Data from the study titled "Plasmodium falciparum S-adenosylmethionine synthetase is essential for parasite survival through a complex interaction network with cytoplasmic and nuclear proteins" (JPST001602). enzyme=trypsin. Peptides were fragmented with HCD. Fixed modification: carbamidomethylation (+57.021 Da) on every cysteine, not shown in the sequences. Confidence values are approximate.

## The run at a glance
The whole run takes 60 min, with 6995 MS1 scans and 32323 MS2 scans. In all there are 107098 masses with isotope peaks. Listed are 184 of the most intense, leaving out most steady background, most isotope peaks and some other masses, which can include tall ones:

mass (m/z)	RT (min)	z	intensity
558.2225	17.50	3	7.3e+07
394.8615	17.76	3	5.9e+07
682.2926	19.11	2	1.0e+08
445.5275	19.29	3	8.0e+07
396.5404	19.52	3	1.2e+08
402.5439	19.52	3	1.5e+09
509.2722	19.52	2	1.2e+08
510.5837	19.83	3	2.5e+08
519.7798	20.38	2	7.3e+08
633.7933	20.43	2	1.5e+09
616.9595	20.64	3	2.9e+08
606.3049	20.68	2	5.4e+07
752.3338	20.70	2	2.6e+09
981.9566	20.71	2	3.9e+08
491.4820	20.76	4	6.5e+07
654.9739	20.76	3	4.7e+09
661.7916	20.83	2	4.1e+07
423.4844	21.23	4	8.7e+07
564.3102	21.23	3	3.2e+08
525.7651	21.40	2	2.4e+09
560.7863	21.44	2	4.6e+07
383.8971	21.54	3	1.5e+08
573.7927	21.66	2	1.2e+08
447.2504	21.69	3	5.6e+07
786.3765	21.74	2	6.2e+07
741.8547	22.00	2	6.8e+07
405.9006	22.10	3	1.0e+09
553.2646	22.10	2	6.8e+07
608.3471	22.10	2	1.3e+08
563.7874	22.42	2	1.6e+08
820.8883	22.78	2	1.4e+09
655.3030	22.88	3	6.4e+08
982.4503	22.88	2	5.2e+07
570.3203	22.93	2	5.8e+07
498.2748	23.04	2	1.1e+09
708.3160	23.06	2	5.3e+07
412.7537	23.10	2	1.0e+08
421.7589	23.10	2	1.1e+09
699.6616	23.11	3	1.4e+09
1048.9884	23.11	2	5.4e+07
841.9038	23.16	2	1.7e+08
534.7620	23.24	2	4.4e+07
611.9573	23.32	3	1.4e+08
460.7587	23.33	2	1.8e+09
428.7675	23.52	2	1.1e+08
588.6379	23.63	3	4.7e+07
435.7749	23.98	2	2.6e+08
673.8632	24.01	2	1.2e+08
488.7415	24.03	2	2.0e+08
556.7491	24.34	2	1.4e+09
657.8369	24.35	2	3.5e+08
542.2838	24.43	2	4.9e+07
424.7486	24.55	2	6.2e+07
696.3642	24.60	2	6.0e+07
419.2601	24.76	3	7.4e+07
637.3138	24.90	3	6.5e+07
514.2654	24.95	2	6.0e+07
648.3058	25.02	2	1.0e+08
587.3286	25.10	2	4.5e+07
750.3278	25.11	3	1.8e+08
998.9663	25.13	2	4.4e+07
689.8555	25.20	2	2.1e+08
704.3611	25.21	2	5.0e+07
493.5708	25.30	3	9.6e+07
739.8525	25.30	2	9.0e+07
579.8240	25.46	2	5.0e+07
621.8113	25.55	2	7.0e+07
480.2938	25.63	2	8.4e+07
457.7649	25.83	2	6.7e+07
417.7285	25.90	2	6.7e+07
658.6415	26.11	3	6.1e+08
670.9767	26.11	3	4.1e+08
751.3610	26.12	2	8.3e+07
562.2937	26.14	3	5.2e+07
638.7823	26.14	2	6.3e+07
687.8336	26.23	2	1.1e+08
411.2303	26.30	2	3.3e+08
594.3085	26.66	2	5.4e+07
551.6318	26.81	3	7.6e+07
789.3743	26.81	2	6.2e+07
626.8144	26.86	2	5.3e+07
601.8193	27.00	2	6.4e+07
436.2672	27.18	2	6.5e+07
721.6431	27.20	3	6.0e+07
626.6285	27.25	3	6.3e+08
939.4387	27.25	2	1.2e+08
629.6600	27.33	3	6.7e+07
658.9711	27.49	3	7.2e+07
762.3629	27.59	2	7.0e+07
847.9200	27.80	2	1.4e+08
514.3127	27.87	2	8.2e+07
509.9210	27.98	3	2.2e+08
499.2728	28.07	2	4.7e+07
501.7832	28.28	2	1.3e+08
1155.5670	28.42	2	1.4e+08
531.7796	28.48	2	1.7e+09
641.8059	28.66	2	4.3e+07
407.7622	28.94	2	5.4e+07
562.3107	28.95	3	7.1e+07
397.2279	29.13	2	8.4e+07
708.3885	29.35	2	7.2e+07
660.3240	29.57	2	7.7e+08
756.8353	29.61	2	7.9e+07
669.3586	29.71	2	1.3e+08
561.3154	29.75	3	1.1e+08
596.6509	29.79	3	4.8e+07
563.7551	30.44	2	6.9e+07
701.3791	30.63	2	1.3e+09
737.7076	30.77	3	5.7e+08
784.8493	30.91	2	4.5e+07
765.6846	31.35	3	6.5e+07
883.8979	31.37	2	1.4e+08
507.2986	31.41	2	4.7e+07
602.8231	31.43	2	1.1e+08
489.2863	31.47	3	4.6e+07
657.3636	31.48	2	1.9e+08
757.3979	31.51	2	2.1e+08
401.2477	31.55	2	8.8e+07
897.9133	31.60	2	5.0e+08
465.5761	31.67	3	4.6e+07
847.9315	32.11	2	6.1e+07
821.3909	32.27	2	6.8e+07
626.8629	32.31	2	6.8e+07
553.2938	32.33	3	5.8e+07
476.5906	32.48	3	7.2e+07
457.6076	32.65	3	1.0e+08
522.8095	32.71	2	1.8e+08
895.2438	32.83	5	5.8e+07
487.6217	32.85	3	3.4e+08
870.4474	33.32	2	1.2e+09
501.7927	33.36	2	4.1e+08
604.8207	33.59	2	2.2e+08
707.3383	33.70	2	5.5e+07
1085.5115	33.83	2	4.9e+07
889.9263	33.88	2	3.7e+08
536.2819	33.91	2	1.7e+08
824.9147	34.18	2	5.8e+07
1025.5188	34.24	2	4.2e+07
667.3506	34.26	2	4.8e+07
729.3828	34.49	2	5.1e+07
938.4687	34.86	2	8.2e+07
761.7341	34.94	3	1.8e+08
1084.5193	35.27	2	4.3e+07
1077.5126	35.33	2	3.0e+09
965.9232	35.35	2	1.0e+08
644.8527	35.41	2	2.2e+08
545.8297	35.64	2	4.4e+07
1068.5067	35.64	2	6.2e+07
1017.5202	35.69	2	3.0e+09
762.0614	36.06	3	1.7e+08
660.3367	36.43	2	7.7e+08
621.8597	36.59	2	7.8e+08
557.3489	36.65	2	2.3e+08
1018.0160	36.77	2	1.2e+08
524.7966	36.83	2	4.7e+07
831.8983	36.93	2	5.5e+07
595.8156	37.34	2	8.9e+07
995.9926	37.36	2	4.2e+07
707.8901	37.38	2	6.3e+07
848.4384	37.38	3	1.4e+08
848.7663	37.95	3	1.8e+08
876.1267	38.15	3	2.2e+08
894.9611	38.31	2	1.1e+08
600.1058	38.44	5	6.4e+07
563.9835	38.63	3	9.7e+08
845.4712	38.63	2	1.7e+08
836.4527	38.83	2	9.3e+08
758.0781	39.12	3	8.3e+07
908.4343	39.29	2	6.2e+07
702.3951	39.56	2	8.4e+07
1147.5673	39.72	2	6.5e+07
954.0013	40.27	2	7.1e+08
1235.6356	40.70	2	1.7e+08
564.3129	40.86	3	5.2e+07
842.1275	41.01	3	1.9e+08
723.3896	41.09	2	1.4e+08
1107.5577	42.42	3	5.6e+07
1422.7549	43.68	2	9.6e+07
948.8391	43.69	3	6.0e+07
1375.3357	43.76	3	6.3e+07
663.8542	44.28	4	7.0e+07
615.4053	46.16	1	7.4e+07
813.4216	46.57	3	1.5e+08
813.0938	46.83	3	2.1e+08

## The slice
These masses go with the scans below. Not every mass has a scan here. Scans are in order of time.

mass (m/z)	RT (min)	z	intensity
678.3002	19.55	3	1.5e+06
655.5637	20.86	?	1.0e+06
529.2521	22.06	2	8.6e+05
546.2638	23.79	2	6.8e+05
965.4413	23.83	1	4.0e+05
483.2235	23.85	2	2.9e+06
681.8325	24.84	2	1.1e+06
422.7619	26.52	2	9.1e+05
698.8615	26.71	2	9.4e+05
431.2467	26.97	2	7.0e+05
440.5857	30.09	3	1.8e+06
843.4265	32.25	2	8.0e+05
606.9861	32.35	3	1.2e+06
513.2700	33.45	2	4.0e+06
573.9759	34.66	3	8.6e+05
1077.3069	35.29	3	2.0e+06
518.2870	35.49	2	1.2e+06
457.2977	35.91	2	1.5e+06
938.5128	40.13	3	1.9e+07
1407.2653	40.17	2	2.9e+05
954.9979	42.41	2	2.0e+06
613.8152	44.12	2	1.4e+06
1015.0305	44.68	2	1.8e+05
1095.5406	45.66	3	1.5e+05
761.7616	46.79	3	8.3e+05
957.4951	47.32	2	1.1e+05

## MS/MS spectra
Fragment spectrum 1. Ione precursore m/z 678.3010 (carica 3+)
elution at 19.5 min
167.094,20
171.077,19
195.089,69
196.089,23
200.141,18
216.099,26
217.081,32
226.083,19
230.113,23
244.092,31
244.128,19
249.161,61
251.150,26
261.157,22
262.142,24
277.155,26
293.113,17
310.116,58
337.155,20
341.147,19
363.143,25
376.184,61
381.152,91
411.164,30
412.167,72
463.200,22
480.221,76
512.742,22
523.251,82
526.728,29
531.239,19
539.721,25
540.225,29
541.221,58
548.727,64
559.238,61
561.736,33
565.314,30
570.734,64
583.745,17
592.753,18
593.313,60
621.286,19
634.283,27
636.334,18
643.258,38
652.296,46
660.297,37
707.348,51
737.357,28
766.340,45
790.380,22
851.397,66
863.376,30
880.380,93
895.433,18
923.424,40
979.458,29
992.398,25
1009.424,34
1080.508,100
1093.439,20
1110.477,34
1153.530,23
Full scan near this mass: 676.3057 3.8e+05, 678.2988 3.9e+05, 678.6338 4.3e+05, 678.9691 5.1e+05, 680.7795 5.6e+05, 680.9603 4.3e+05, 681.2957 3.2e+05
Peak annotations: y2 at 262.142; y3 at 376.184; y4 at 523.251; y5 at 652.296; y6 at 766.340; y7 at 880.380; y8 at 1009.424; y9 at 1110.477; b2 at 244.092; b3 at 381.152; b4 at 480.221; b5 at 593.313; b6 at 707.348; b8 at 923.424; b9 2+ at 512.742; b10 at 1153.530; b11 2+ at 634.283; y2-H2O at 244.128; y8-NH3 at 992.398; y9-NH3 at 1093.439; b2-H2O at 226.083; b3-H2O at 363.143; b4-NH3 at 463.200; b7-H2O at 790.380; a2 at 216.099; a5 at 565.314; a8 at 895.433; TD internal at 217.081
Peptide call: NEHVLNTDTENNEFNDK
Reliability: confident
Other candidates: none

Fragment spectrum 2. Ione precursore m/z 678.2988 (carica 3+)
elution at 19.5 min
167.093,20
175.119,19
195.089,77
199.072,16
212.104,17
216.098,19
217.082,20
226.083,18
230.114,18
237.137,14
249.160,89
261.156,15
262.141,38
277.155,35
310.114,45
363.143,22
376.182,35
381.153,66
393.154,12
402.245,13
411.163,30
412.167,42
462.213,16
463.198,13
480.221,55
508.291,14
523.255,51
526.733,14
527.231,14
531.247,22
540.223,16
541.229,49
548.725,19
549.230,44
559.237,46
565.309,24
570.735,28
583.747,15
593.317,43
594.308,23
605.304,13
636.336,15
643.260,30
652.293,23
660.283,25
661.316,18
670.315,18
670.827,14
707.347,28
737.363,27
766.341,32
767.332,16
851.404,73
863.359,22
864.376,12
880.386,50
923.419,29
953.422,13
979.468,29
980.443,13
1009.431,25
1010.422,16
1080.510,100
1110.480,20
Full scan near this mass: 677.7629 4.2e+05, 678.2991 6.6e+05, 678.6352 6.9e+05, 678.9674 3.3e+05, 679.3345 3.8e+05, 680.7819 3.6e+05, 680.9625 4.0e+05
Same precursor as scan 1 and at about the same time. The peaks in common include scan 1's y2, y3, y4, y5, y6, y7, y8 and y9.
Peak annotations: y2 at 262.141; y3 at 376.182; y4 at 523.255; y5 at 652.293; y6 at 766.341; y7 at 880.386; y8 at 1009.431; y9 at 1110.480; b3 at 381.153; b4 at 480.221; b6 at 707.347; b8 at 923.419; b8 2+ at 462.213; y7-NH3 at 863.359; b2-H2O at 226.083; b3-H2O at 363.143; b4-NH3 at 463.198; a2 at 216.098
Peptide call: NEHVLNTDTENNEFNDK
Reliability: confident
Other candidates: none

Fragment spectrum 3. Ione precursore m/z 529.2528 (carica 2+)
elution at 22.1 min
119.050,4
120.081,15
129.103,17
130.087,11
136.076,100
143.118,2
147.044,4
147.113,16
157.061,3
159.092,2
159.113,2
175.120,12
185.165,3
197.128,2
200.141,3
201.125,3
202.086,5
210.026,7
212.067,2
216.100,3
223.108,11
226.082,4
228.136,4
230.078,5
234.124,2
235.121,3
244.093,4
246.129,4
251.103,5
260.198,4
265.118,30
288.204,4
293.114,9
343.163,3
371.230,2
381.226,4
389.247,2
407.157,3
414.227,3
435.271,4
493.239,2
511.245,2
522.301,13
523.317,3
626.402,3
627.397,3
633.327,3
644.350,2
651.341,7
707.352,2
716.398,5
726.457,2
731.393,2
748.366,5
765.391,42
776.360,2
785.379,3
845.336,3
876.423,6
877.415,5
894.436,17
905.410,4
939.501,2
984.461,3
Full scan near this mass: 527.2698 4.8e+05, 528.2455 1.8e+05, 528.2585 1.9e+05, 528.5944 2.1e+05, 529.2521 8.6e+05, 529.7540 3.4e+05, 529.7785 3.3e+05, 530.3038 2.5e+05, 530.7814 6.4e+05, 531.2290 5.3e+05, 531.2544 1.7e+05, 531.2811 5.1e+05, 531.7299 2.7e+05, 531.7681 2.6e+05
Peak annotations: y1 at 175.120; y2 at 288.204; y3 at 435.271; y4 at 522.301; y5 at 651.341; y6 at 765.391; y7 at 894.436; b2 at 293.114; b3 at 407.157; y5-H2O at 633.327; y6-NH3 at 748.366; y7-H2O at 876.423; y7-NH3 at 877.415; a2 at 265.118; EN-CO internal at 216.100; EN-H2O internal at 226.082; EN internal at 244.093; Imm-F at 120.081; Imm-Y at 136.076
Peptide call: YENESFIR
Reliability: confident
Other candidates: none

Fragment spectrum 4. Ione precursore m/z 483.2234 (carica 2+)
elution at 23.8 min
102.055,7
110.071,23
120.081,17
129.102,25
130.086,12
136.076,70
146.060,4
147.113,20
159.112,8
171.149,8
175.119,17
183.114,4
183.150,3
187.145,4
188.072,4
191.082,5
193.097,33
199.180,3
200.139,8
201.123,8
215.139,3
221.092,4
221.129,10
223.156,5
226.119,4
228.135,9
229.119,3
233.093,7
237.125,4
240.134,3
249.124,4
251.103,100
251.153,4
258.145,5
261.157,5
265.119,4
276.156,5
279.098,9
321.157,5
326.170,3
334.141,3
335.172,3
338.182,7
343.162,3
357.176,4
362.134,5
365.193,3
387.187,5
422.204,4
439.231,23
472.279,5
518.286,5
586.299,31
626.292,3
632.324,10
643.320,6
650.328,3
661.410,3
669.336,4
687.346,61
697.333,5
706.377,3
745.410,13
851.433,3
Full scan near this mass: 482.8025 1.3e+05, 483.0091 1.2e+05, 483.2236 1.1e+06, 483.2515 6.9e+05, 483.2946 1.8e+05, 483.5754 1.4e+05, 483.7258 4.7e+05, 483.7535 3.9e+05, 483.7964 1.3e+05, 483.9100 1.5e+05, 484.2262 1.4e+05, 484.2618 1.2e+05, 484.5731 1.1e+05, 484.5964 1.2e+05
Peak annotations: y1 at 175.119; y2 at 338.182; y3 at 439.231; y4 at 586.299; y5 at 687.346; b2 at 279.098; y2-NH3 at 321.157; y3-NH3 at 422.204; y5-H2O at 669.336; y5-H2O 2+ at 335.172; b3-H2O at 362.134; a2 at 251.103; TF-CO internal at 221.129; YT-CO internal at 237.125; TF internal at 249.124; YT internal at 265.119; Imm-F at 120.081; Imm-Y at 136.076
Peptide call: DYTFTYR
Reliability: confident
Other candidates: none

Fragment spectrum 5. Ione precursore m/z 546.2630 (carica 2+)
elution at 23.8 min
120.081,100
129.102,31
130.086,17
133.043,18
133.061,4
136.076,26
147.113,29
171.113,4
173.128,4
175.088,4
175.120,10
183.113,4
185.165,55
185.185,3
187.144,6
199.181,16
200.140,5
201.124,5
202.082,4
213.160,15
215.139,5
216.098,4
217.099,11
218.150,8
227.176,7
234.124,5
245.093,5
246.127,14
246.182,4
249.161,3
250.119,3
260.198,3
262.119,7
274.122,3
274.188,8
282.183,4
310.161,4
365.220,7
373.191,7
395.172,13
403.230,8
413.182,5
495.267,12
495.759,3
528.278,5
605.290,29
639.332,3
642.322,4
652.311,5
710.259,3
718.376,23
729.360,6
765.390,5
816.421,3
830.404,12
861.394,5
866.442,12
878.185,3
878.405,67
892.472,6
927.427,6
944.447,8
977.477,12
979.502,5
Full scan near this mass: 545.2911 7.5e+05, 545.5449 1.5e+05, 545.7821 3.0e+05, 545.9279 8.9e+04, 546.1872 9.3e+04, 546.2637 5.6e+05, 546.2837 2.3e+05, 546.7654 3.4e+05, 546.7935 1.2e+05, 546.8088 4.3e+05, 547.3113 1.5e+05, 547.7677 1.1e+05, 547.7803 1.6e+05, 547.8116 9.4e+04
Peak annotations: y1 at 147.113; y2 at 218.150; y3 at 365.220; y4 at 528.278; y5 at 642.322; y6 at 729.360; y7 at 830.404; y8 at 944.447; b2 at 262.119; y1-H2O at 129.102; y1-NH3 at 130.086; y2-H2O at 200.140; y2-NH3 at 201.124; y8-NH3 at 927.427; b2-NH3 at 245.093; a2 at 234.124; Imm-F at 120.081; Imm-Y at 136.076
Peptide call: FNTSNYFAK
Reliability: confident
Other candidates: none
Looks chimeric with: IVCLSDEVR, 2+, precursor 545.78. Ions: y1 at 175.120; b2 at 213.160; y2 at 274.188; b3 at 373.191; y3 at 403.230; y5 at 605.290; y6 at 718.376; y7 at 878.405; y8 at 977.477

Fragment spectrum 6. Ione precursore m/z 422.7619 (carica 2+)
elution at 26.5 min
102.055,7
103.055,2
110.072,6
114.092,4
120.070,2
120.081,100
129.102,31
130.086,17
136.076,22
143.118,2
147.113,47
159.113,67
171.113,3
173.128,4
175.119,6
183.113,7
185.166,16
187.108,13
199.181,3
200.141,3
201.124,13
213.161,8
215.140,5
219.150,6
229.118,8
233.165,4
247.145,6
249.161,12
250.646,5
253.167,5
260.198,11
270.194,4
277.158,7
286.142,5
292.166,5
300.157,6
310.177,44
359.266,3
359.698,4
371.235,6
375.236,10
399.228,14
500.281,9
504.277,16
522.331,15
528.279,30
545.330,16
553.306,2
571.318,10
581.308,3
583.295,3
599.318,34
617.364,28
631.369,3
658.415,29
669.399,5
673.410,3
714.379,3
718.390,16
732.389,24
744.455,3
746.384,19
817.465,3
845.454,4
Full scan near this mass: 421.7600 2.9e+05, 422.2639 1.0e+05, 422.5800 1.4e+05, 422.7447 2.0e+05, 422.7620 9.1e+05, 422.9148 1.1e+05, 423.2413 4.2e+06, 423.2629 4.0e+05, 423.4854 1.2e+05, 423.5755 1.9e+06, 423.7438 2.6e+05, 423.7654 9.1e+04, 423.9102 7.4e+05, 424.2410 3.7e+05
Peak annotations: y1 at 147.113; y2 at 260.198; y3 at 359.266; y5 at 545.330; y6 at 658.415; b2 at 187.108; y1-H2O at 129.102; y1-NH3 at 130.086; a2 at 159.113; GEV internal at 286.142; IGE internal at 300.157; Imm-E at 102.055
Peptide call: SVIGEVIK
Reliability: confident
Other candidates: none

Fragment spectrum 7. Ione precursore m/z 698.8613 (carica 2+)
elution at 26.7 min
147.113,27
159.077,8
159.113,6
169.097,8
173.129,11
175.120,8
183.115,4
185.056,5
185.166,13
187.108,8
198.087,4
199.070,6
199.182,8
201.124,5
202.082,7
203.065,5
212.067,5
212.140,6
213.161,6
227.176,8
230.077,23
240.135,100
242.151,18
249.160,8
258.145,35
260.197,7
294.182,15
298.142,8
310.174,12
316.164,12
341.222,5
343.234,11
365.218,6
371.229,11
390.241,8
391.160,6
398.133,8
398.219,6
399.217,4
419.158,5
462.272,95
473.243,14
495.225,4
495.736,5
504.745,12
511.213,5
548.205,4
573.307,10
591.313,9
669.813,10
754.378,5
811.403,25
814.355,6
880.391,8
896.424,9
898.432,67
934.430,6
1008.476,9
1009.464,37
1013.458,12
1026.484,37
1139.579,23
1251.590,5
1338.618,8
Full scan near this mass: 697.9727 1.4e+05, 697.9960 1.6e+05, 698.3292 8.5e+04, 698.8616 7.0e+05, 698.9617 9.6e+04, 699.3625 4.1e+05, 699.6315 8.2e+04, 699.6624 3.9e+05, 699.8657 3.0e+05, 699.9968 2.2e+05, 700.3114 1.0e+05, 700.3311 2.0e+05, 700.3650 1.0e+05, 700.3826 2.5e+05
Peak annotations: y1 at 147.113; y2 at 294.182; y3 at 365.218; y4 at 462.272; y5 at 591.313; y6 at 754.378; y7 at 811.403; y8 at 898.432; y9 at 1026.484; y10 at 1139.579; b2 at 159.077; b3 at 258.145; b4 at 371.229; y5-H2O at 573.307; y9-H2O at 1008.476; y9-NH3 at 1009.464; y9-H2O 2+ at 504.745; b3-H2O at 240.135; a4 at 343.234; SV-CO internal at 159.113; PA internal at 169.097; VI-CO internal at 185.166; SV internal at 187.108; VI internal at 213.161; IQ internal at 242.151; EPA internal at 298.142; PAF internal at 316.164
Peptide call: ASVIQSGYEPAFK
Reliability: confident
Other candidates: none

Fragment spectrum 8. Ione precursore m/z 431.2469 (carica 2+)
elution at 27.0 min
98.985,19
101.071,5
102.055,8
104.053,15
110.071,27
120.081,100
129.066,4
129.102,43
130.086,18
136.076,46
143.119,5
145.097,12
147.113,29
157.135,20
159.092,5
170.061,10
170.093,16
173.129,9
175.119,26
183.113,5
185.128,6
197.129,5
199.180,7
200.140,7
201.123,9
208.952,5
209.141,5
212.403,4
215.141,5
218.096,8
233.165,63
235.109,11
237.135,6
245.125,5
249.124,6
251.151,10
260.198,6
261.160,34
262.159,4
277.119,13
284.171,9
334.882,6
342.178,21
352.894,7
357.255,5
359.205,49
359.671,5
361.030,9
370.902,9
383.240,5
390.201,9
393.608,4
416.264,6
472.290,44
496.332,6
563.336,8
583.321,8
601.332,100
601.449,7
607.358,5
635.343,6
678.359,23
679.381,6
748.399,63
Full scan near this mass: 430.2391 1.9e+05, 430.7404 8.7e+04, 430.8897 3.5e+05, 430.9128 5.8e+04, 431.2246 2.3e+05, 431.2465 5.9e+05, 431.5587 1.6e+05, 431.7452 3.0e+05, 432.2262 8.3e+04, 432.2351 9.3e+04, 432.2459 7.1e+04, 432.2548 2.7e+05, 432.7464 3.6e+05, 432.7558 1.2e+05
Peak annotations: y1 at 175.119; y3 at 359.205; y4 at 472.290; y5 at 601.332; y6 at 748.399; b2 at 261.160; b3 at 390.201; y2-NH3 at 245.125; y3-NH3 at 342.178; y5-H2O at 583.321; a2 at 233.165; FE-CO internal at 249.124; FE internal at 277.119; Imm-E at 102.055; Imm-F at 120.081
Peptide call: IFEIPSR
Reliability: leaning
Other candidates: none

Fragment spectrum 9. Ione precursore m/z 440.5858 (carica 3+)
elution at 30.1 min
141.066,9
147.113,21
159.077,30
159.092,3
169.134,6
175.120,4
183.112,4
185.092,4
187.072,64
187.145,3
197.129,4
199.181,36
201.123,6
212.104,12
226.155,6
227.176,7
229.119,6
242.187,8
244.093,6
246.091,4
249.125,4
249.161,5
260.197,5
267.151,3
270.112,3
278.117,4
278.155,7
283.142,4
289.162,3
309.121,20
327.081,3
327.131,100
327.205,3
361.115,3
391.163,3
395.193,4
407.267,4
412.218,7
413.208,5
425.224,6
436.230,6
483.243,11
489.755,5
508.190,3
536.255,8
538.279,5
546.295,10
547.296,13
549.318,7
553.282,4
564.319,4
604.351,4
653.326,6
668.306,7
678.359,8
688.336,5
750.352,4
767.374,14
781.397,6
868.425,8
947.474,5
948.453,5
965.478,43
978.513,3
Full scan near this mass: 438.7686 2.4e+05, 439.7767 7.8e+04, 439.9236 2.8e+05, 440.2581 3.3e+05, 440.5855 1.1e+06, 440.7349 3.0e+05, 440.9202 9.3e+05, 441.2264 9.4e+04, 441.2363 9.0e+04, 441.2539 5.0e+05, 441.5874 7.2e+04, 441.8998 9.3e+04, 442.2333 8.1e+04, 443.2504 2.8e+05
Peak annotations: y1 at 147.113; y2 at 278.155; y3 at 425.224; y4 at 553.282; y5 at 668.306; y6 at 781.397; y7 at 868.425; y8 at 965.478; y8 2+ at 483.243; y9 2+ at 547.296; b2 at 227.176; y4-NH3 at 536.255; y8-H2O at 947.474; y8-NH3 at 948.453; b3-H2O 2+ at 169.134; a2 at 199.181; DQF internal at 391.163; PSLD internal at 413.208; PSLDQF internal at 688.336
Peptide call: IIKPSLDQFMK
Reliability: confident
Other candidates: none

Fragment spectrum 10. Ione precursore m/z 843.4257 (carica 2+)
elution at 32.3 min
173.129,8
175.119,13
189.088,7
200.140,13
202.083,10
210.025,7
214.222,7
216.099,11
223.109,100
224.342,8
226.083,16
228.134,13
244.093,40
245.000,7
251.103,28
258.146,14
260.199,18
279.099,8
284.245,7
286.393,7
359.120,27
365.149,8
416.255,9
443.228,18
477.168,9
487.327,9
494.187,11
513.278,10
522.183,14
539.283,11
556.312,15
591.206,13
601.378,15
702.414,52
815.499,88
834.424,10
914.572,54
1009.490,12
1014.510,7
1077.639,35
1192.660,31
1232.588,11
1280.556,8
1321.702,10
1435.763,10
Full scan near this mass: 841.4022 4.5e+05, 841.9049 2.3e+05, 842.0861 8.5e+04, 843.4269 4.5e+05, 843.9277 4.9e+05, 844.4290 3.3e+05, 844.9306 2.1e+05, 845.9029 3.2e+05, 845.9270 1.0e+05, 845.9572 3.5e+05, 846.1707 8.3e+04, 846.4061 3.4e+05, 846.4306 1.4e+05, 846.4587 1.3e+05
Peak annotations: y2 at 260.199; y4 at 487.327; y5 at 601.378; y6 at 702.414; y7 at 815.499; y8 at 914.572; y9 at 1077.639; y10 at 1192.660; y11 at 1321.702; y12 at 1435.763; b2 at 251.103; b3 at 365.149; b4 at 494.187; b4-NH3 at 477.168; b5-H2O at 591.206; a2 at 223.109; parent-H2O 2+ at 834.424; NI-CO internal at 200.140; TN internal at 216.099; NE-H2O internal at 226.083; NI internal at 228.134; NE internal at 244.093; DY internal at 279.099; NED internal at 359.120; ITNN internal at 443.228; YNED internal at 522.183
Peptide call: SYNEDYVITNNILK
Reliability: confident
Other candidates: none

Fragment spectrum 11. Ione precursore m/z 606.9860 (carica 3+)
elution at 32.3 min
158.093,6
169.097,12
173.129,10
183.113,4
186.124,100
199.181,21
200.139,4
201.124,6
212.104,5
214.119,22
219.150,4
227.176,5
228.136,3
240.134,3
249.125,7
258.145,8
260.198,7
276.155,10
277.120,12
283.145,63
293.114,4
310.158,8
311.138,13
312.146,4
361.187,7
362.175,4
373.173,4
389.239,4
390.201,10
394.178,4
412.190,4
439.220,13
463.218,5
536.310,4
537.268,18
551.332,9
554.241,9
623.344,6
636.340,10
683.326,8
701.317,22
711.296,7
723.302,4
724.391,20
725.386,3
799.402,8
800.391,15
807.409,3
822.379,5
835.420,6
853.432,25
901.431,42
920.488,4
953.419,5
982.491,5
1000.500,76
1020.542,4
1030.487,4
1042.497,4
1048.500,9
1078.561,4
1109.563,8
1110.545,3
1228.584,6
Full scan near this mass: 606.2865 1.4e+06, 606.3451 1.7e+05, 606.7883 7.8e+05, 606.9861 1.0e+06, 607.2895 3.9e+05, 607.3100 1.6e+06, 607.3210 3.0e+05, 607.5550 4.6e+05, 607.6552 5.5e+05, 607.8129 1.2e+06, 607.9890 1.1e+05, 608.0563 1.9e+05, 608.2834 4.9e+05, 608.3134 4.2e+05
Peak annotations: y2 at 276.155; y3 at 390.201; y4 at 537.268; y5 at 636.340; y6 at 799.402; y8 at 1042.497; y10 at 1228.584; y11 2+ at 683.326; y14 2+ at 853.432; b2 at 227.176; b7 2+ at 389.239; b9 at 1020.542; y2-H2O at 258.145; y3-NH3 at 373.173; y5-NH3 2+ at 310.158; a2 at 199.181; VFN internal at 361.187
Peptide call: LLNLHSVNEYVFNEK
Reliability: confident
Other candidates: none
Looks chimeric with: YFTVFDYEK, 2+, precursor 606.29. Ions: b2 at 311.138; b3 at 412.190; y3 at 439.220; y5 at 701.317; y7 at 901.431; y8 at 1048.500

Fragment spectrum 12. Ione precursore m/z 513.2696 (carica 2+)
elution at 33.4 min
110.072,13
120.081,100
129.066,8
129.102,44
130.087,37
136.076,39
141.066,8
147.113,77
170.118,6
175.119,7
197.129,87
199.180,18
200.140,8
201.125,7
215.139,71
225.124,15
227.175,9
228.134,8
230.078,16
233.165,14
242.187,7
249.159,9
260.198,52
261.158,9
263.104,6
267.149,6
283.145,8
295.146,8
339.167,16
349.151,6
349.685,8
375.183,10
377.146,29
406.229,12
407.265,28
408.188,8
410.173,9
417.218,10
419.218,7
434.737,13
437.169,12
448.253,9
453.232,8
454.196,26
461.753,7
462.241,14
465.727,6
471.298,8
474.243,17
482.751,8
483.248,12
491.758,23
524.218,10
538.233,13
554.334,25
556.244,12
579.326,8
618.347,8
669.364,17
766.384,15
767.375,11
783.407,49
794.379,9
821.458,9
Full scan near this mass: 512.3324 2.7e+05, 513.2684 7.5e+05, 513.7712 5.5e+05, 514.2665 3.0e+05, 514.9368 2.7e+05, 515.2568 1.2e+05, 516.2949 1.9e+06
Peak annotations: y1 at 147.113; y2 at 260.198; y3 at 407.265; y4 at 554.334; y5 at 669.364; y6 at 783.407; y1-H2O at 129.102; y1-NH3 at 130.087; y2-H2O at 242.187; y6-NH3 at 766.384; b2-H2O at 225.124; b3-H2O at 339.167; b4-H2O at 454.196; a2 at 215.139; LN-CO internal at 200.140; LN internal at 228.134; ND internal at 230.078; FL-CO internal at 233.165; FL internal at 261.158; DF internal at 263.104; FF-CO internal at 267.149; FF internal at 295.146; NDF internal at 377.146; DFF internal at 410.173; NDFF internal at 524.218; Imm-F at 120.081
Peptide call: ELNDFFLK
Reliability: confident
Other candidates: none

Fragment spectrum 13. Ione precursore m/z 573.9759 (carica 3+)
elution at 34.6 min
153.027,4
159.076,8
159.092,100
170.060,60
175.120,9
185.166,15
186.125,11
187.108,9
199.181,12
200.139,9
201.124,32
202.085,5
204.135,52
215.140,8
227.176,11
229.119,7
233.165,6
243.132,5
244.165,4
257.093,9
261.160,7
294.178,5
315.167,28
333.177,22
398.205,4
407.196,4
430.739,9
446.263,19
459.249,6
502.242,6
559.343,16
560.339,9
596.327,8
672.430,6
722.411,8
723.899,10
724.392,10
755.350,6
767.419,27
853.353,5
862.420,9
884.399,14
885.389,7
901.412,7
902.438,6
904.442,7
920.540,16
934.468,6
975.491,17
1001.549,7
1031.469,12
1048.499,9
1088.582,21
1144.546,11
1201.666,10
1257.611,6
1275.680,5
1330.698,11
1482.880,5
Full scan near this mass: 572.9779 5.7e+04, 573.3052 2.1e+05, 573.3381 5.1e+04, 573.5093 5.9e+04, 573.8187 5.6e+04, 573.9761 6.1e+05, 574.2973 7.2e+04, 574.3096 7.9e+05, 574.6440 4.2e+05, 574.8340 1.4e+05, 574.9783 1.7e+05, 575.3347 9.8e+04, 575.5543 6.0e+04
Peak annotations: y2 at 204.135; y3 at 333.177; y4 at 446.263; y5 at 559.343; y6 at 672.430; y12 2+ at 723.899; y13 2+ at 767.419; b7 at 901.412; b8 at 1048.499; y2-H2O at 186.125; y2-NH3 at 187.108; y3-H2O at 315.167; y10-H2O at 1201.666; b6-NH3 at 755.350; b7-NH3 at 884.399; b8-NH3 at 1031.469; b9-NH3 at 1144.546; b10-NH3 at 1257.611; LI-CO internal at 199.181; SN internal at 202.085; LI internal at 227.176; FL-CO internal at 233.165; FL internal at 261.160; Imm-W at 159.092
Peptide call: WSNIRDEFLIIEGK
Reliability: confident
Other candidates: none

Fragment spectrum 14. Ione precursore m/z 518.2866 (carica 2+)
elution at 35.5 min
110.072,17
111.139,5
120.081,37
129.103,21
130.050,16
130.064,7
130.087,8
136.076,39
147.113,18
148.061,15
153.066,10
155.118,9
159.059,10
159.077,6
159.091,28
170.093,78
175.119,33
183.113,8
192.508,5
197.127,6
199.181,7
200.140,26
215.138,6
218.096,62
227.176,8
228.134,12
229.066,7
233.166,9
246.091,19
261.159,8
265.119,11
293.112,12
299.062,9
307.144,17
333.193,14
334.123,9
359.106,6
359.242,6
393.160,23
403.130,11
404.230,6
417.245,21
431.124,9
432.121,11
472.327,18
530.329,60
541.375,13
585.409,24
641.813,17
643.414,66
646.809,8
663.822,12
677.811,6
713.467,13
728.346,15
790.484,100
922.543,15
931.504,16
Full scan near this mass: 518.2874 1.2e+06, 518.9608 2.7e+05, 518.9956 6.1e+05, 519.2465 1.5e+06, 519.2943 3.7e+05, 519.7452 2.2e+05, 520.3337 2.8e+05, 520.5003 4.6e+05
Peak annotations: y1 at 175.119; y3 at 417.245; y4 at 530.329; y5 at 643.414; y6 at 790.484; b2 at 246.091; b3 at 393.160; b2-NH3 at 229.066; a2 at 218.096; Imm-F at 120.081
Peptide call: NMFILIER
Reliability: confident
Other candidates: none

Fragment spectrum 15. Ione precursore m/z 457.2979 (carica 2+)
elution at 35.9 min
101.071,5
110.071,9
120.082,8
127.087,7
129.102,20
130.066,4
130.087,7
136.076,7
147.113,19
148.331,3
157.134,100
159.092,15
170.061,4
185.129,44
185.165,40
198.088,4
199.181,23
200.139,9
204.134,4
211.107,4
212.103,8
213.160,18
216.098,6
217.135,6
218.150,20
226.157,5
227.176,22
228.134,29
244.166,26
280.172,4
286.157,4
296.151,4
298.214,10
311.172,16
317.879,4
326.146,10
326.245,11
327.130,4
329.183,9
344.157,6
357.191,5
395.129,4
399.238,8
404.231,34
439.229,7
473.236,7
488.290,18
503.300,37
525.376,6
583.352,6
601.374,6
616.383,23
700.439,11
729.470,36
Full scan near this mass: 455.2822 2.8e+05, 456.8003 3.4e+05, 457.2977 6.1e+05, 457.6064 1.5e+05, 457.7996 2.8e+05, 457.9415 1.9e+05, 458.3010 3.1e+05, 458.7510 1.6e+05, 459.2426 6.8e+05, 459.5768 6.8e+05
Peak annotations: y1 at 147.113; y2 at 218.150; y3 at 404.231; y4 at 503.300; y5 at 616.383; y6 at 729.470; b2 at 185.129; b3 at 298.214; y1-H2O at 129.102; y1-NH3 at 130.087; y2-H2O at 200.139; a2 at 157.134; IV-CO internal at 185.165; LL-CO internal at 199.181; IV internal at 213.160; LL internal at 227.176; VW internal at 286.157; LIV internal at 326.245; VWA internal at 357.191; IVW internal at 399.238; Imm-W at 159.092
Peptide call: ALLIVWAK
Reliability: confident
Other candidates: none

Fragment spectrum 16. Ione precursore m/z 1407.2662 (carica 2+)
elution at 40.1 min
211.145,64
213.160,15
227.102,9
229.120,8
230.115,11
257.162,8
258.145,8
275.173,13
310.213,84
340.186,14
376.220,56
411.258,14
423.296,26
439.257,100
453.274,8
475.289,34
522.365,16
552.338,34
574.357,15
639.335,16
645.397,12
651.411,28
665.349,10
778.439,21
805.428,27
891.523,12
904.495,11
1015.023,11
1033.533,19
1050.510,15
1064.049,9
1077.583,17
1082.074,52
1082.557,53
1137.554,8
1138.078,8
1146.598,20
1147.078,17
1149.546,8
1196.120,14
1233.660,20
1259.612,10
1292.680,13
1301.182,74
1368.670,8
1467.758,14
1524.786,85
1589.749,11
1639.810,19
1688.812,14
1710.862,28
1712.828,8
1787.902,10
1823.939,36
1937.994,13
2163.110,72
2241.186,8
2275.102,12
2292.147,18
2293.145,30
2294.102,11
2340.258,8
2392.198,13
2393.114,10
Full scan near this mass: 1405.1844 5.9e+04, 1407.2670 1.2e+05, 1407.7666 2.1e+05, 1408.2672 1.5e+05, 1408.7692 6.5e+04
Peak annotations: y2 at 275.173; y3 at 376.220; y4 at 475.289; y5 at 574.357; y6 at 645.397; y7 at 805.428; y8 at 904.495; y9 at 1033.533; y11 at 1233.660; y13 at 1467.758; y14 at 1524.786; y15 at 1639.810; y16 at 1710.862; y17 at 1823.939; y20 at 2163.110; y20 2+ at 1082.074; y21 at 2292.147; y22 2+ at 1196.120; y24 2+ at 1301.182; b2 at 213.160; b3 at 310.213; b4 at 423.296; b5 at 522.365; b6 at 651.411; y2-H2O at 257.162; y2-NH3 at 258.145; y21-NH3 at 2275.102; y21-NH3 2+ at 1138.078; y24-NH3 2+ at 1292.680; PI internal at 211.145; EP internal at 227.102; VE internal at 229.120; TQ internal at 230.115; PEI internal at 340.186; PIVE internal at 439.257; PEIL internal at 453.274; PEILAD internal at 639.335; PIVEPE internal at 665.349; y21 isotope at 2293.145
Peptide call: LVPIVEPEILADGPHSIEVCAVVTQK
Reliability: confident
Other candidates: none

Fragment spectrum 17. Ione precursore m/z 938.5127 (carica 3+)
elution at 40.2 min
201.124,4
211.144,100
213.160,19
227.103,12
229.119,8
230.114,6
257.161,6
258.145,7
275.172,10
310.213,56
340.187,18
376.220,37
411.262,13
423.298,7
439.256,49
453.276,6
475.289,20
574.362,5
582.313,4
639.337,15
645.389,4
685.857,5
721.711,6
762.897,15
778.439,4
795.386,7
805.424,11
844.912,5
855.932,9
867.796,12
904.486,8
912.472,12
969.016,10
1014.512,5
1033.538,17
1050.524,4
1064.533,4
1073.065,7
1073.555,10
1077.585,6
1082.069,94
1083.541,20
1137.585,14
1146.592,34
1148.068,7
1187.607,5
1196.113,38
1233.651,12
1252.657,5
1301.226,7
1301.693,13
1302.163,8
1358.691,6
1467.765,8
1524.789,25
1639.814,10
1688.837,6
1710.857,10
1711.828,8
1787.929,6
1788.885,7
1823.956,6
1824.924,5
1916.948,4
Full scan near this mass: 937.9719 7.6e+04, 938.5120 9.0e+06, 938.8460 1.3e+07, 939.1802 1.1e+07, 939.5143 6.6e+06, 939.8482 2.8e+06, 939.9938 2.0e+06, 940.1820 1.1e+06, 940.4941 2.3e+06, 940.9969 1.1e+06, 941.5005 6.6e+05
Same neutral mass as scan 16, at another charge and at about the same time. The peaks in common include that scan's y11, y13, y14, y15, y16, y17, y20 2+ and y22 2+.
Peak annotations: y2 at 275.172; y3 at 376.220; y4 at 475.289; y5 at 574.362; y6 at 645.389; y7 at 805.424; y8 at 904.486; y9 at 1033.538; y11 at 1233.651; y12 2+ at 685.857; y13 at 1467.765; y14 at 1524.789; y14 2+ at 762.897; y15 at 1639.814; y16 at 1710.857; y16 2+ at 855.932; y17 at 1823.956; y17 2+ at 912.472; y18 2+ at 969.016; y20 2+ at 1082.069; y21 2+ at 1146.592; y22 2+ at 1196.113; y23 2+ at 1252.657; y24 3+ at 867.796; b2 at 213.160; b3 at 310.213; b4 at 423.298; y2-H2O at 257.161; y2-NH3 at 258.145; y20-H2O 2+ at 1073.065; y20-NH3 2+ at 1073.555; y21-H2O 2+ at 1137.585; y22-NH3 2+ at 1187.607; SI internal at 201.124; PI internal at 211.144; EP internal at 227.103; VE internal at 229.119; TQ internal at 230.114; PEI internal at 340.187; PIVE internal at 439.256; PEILAD internal at 639.337
Peptide call: LVPIVEPEILADGPHSIEVCAVVTQK
Reliability: confident
Other candidates: none

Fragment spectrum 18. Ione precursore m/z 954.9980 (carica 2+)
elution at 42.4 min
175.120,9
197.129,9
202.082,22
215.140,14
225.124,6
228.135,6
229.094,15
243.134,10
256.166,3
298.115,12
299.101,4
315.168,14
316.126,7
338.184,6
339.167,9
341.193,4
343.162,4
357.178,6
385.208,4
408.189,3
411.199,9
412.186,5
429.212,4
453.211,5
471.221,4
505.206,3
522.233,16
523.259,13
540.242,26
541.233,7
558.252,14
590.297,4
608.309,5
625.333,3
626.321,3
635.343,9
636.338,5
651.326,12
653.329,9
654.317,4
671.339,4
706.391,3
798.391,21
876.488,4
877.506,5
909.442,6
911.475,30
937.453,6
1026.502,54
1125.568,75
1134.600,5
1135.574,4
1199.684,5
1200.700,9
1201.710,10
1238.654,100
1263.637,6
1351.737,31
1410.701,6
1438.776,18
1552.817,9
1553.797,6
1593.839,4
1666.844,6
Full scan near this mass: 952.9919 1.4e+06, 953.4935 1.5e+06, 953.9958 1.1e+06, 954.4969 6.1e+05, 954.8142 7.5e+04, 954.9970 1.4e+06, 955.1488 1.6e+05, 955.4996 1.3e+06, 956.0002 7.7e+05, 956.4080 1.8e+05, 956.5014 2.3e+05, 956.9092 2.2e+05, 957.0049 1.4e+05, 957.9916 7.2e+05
Peak annotations: y1 at 175.120; y2 at 338.184; y4 at 523.259; y5 at 651.326; y6 at 798.391; y7 at 911.475; y8 at 1026.502; y9 at 1125.568; y10 at 1238.654; y11 at 1351.737; y12 at 1438.776; y13 at 1552.817; y14 at 1666.844; b2 at 243.134; b3 at 357.178; b4 at 471.221; b5 at 558.252; b6 at 671.339; b2-H2O at 225.124; b3-H2O at 339.167; b4-H2O at 453.211; b5-H2O at 540.242; b5-NH3 at 541.233; b6-H2O at 653.329; b6-NH3 at 654.317; b14-H2O at 1553.797; a2 at 215.140; NS internal at 202.082; IN internal at 228.135; NN internal at 229.094; NNS-H2O internal at 298.115; NSI internal at 315.168; NNS internal at 316.126; INNS internal at 429.212
Peptide call: EINNSIIVDLFQGQYR
Reliability: confident
Other candidates: none

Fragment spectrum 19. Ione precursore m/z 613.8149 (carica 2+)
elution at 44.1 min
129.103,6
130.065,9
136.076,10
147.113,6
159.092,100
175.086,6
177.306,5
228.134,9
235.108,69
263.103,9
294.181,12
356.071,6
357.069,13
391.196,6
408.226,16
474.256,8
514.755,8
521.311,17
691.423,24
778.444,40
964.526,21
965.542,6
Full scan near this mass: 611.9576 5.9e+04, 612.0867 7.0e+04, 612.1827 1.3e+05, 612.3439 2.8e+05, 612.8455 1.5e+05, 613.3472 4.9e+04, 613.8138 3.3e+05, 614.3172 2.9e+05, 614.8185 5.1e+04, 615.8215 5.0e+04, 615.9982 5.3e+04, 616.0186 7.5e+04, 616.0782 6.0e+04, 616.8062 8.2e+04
Peak annotations: y1 at 147.113; y2 at 294.181; y3 at 408.226; y4 at 521.311; y6 at 691.423; y7 at 778.444; y8 at 964.526; b2 at 263.103; y1-H2O at 129.103; y3-NH3 at 391.196; y8-NH3 2+ at 474.256; a2 at 235.108; LN internal at 228.134; Imm-W at 159.092
Peptide call: DFWSGILNFK
Reliability: confident
Other candidates: none

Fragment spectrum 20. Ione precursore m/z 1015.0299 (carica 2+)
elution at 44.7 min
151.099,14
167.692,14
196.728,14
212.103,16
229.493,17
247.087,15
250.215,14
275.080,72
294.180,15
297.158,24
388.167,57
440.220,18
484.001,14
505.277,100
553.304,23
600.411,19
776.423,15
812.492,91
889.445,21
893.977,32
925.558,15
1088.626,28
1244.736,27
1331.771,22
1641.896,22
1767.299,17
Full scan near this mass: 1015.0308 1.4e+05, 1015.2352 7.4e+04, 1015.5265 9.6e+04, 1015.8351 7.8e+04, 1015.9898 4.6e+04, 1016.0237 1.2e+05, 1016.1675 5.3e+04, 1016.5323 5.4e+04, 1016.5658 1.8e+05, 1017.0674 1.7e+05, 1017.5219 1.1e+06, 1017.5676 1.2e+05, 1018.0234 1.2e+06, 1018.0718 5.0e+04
Peak annotations: y5 at 600.411; y7 at 812.492; y8 at 925.558; y9 at 1088.626; y11 at 1244.736; y12 at 1331.771; y14 at 1641.896; b2 at 275.080; b3 at 388.167; a2 at 247.087; PDINI internal at 553.304
Peptide call: NCIYFSGVYIPDINILK
Reliability: confident
Other candidates: none

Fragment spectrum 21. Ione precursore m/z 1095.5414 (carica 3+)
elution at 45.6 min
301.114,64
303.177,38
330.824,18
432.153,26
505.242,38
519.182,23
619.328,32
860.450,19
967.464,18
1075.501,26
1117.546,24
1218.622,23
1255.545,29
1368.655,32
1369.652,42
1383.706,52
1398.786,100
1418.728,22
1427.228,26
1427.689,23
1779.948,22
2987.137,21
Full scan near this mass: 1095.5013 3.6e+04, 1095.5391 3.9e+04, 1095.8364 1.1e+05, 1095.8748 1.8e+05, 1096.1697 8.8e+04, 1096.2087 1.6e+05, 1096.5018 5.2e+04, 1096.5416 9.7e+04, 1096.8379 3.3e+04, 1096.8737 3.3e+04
Peak annotations: y5 at 619.328; y7 at 860.450; y12 at 1398.786; y24 2+ at 1383.706; y25 2+ at 1427.228; b3 at 301.114; b4 at 432.153; b5 at 519.182; y25-NH3 2+ at 1418.728
Peptide call: NADMSPSFSDDNILHEIPLNLTQINNIMK
Reliability: tentative
Other candidates: none

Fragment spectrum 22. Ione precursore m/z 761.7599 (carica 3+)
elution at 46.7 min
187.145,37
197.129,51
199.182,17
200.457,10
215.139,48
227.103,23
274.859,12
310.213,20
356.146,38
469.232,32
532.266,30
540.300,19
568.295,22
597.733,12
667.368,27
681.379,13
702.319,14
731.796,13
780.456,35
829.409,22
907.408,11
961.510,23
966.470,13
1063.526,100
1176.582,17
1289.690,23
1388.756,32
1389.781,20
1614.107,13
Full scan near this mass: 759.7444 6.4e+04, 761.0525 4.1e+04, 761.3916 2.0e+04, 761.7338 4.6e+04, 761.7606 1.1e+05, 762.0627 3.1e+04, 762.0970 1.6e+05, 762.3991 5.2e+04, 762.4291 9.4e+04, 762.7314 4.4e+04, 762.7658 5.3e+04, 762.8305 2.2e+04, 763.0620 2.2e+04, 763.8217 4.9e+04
Peak annotations: y6 at 829.409; y7 at 966.470; y8 at 1063.526; y8 2+ at 532.266; y10 at 1289.690; y11 at 1388.756; b2 at 215.139; b2-H2O at 197.129; b3-H2O at 310.213; a2 at 187.145; PE internal at 227.103; PEE internal at 356.146; IPEE internal at 469.232; PEELV internal at 568.295; PEELVV internal at 667.368
Peptide call: ITIPEELVVLIPHIEYNYK
Reliability: fairly confident
Other candidates: none

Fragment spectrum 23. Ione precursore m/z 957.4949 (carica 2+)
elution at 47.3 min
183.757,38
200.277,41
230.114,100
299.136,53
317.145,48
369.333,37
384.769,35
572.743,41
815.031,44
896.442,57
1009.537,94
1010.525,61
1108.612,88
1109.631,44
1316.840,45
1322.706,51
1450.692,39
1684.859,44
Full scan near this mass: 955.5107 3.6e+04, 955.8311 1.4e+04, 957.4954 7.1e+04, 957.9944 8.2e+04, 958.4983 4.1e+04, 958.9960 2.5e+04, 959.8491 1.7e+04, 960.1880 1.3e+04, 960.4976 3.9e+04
Peak annotations: y8 at 896.442; y9 at 1009.537; y10 at 1108.612; y12 at 1322.706; y15 at 1684.859; b2 at 230.114; b3 at 317.145; b3-H2O at 299.136
Peptide call: TQSFQDVVLSGMVDFLK
Reliability: fairly confident
Other candidates: none

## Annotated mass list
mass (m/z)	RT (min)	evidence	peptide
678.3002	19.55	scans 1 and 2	NEHVLNTDTENNEFNDK
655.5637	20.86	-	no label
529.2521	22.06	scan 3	YENESFIR
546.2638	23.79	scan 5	FNTSNYFAK
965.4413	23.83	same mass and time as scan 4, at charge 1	DYTFTYR
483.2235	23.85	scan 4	DYTFTYR
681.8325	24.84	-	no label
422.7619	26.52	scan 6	SVIGEVIK
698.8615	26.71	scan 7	ASVIQSGYEPAFK
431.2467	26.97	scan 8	IFEIPSR (uncertain)
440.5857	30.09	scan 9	IIKPSLDQFMK
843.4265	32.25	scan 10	SYNEDYVITNNILK
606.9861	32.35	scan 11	LLNLHSVNEYVFNEK
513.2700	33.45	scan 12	ELNDFFLK
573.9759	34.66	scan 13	WSNIRDEFLIIEGK
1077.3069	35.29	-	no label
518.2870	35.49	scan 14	NMFILIER
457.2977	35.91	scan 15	ALLIVWAK
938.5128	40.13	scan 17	LVPIVEPEILADGPHSIEVCAVVTQK
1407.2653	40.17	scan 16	LVPIVEPEILADGPHSIEVCAVVTQK
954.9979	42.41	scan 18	EINNSIIVDLFQGQYR
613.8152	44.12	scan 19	DFWSGILNFK
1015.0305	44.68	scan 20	NCIYFSGVYIPDINILK
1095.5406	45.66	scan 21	NADMSPSFSDDNILHEIPLNLTQINNIMK (uncertain)
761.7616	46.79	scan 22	ITIPEELVVLIPHIEYNYK
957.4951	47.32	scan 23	TQSFQDVVLSGMVDFLK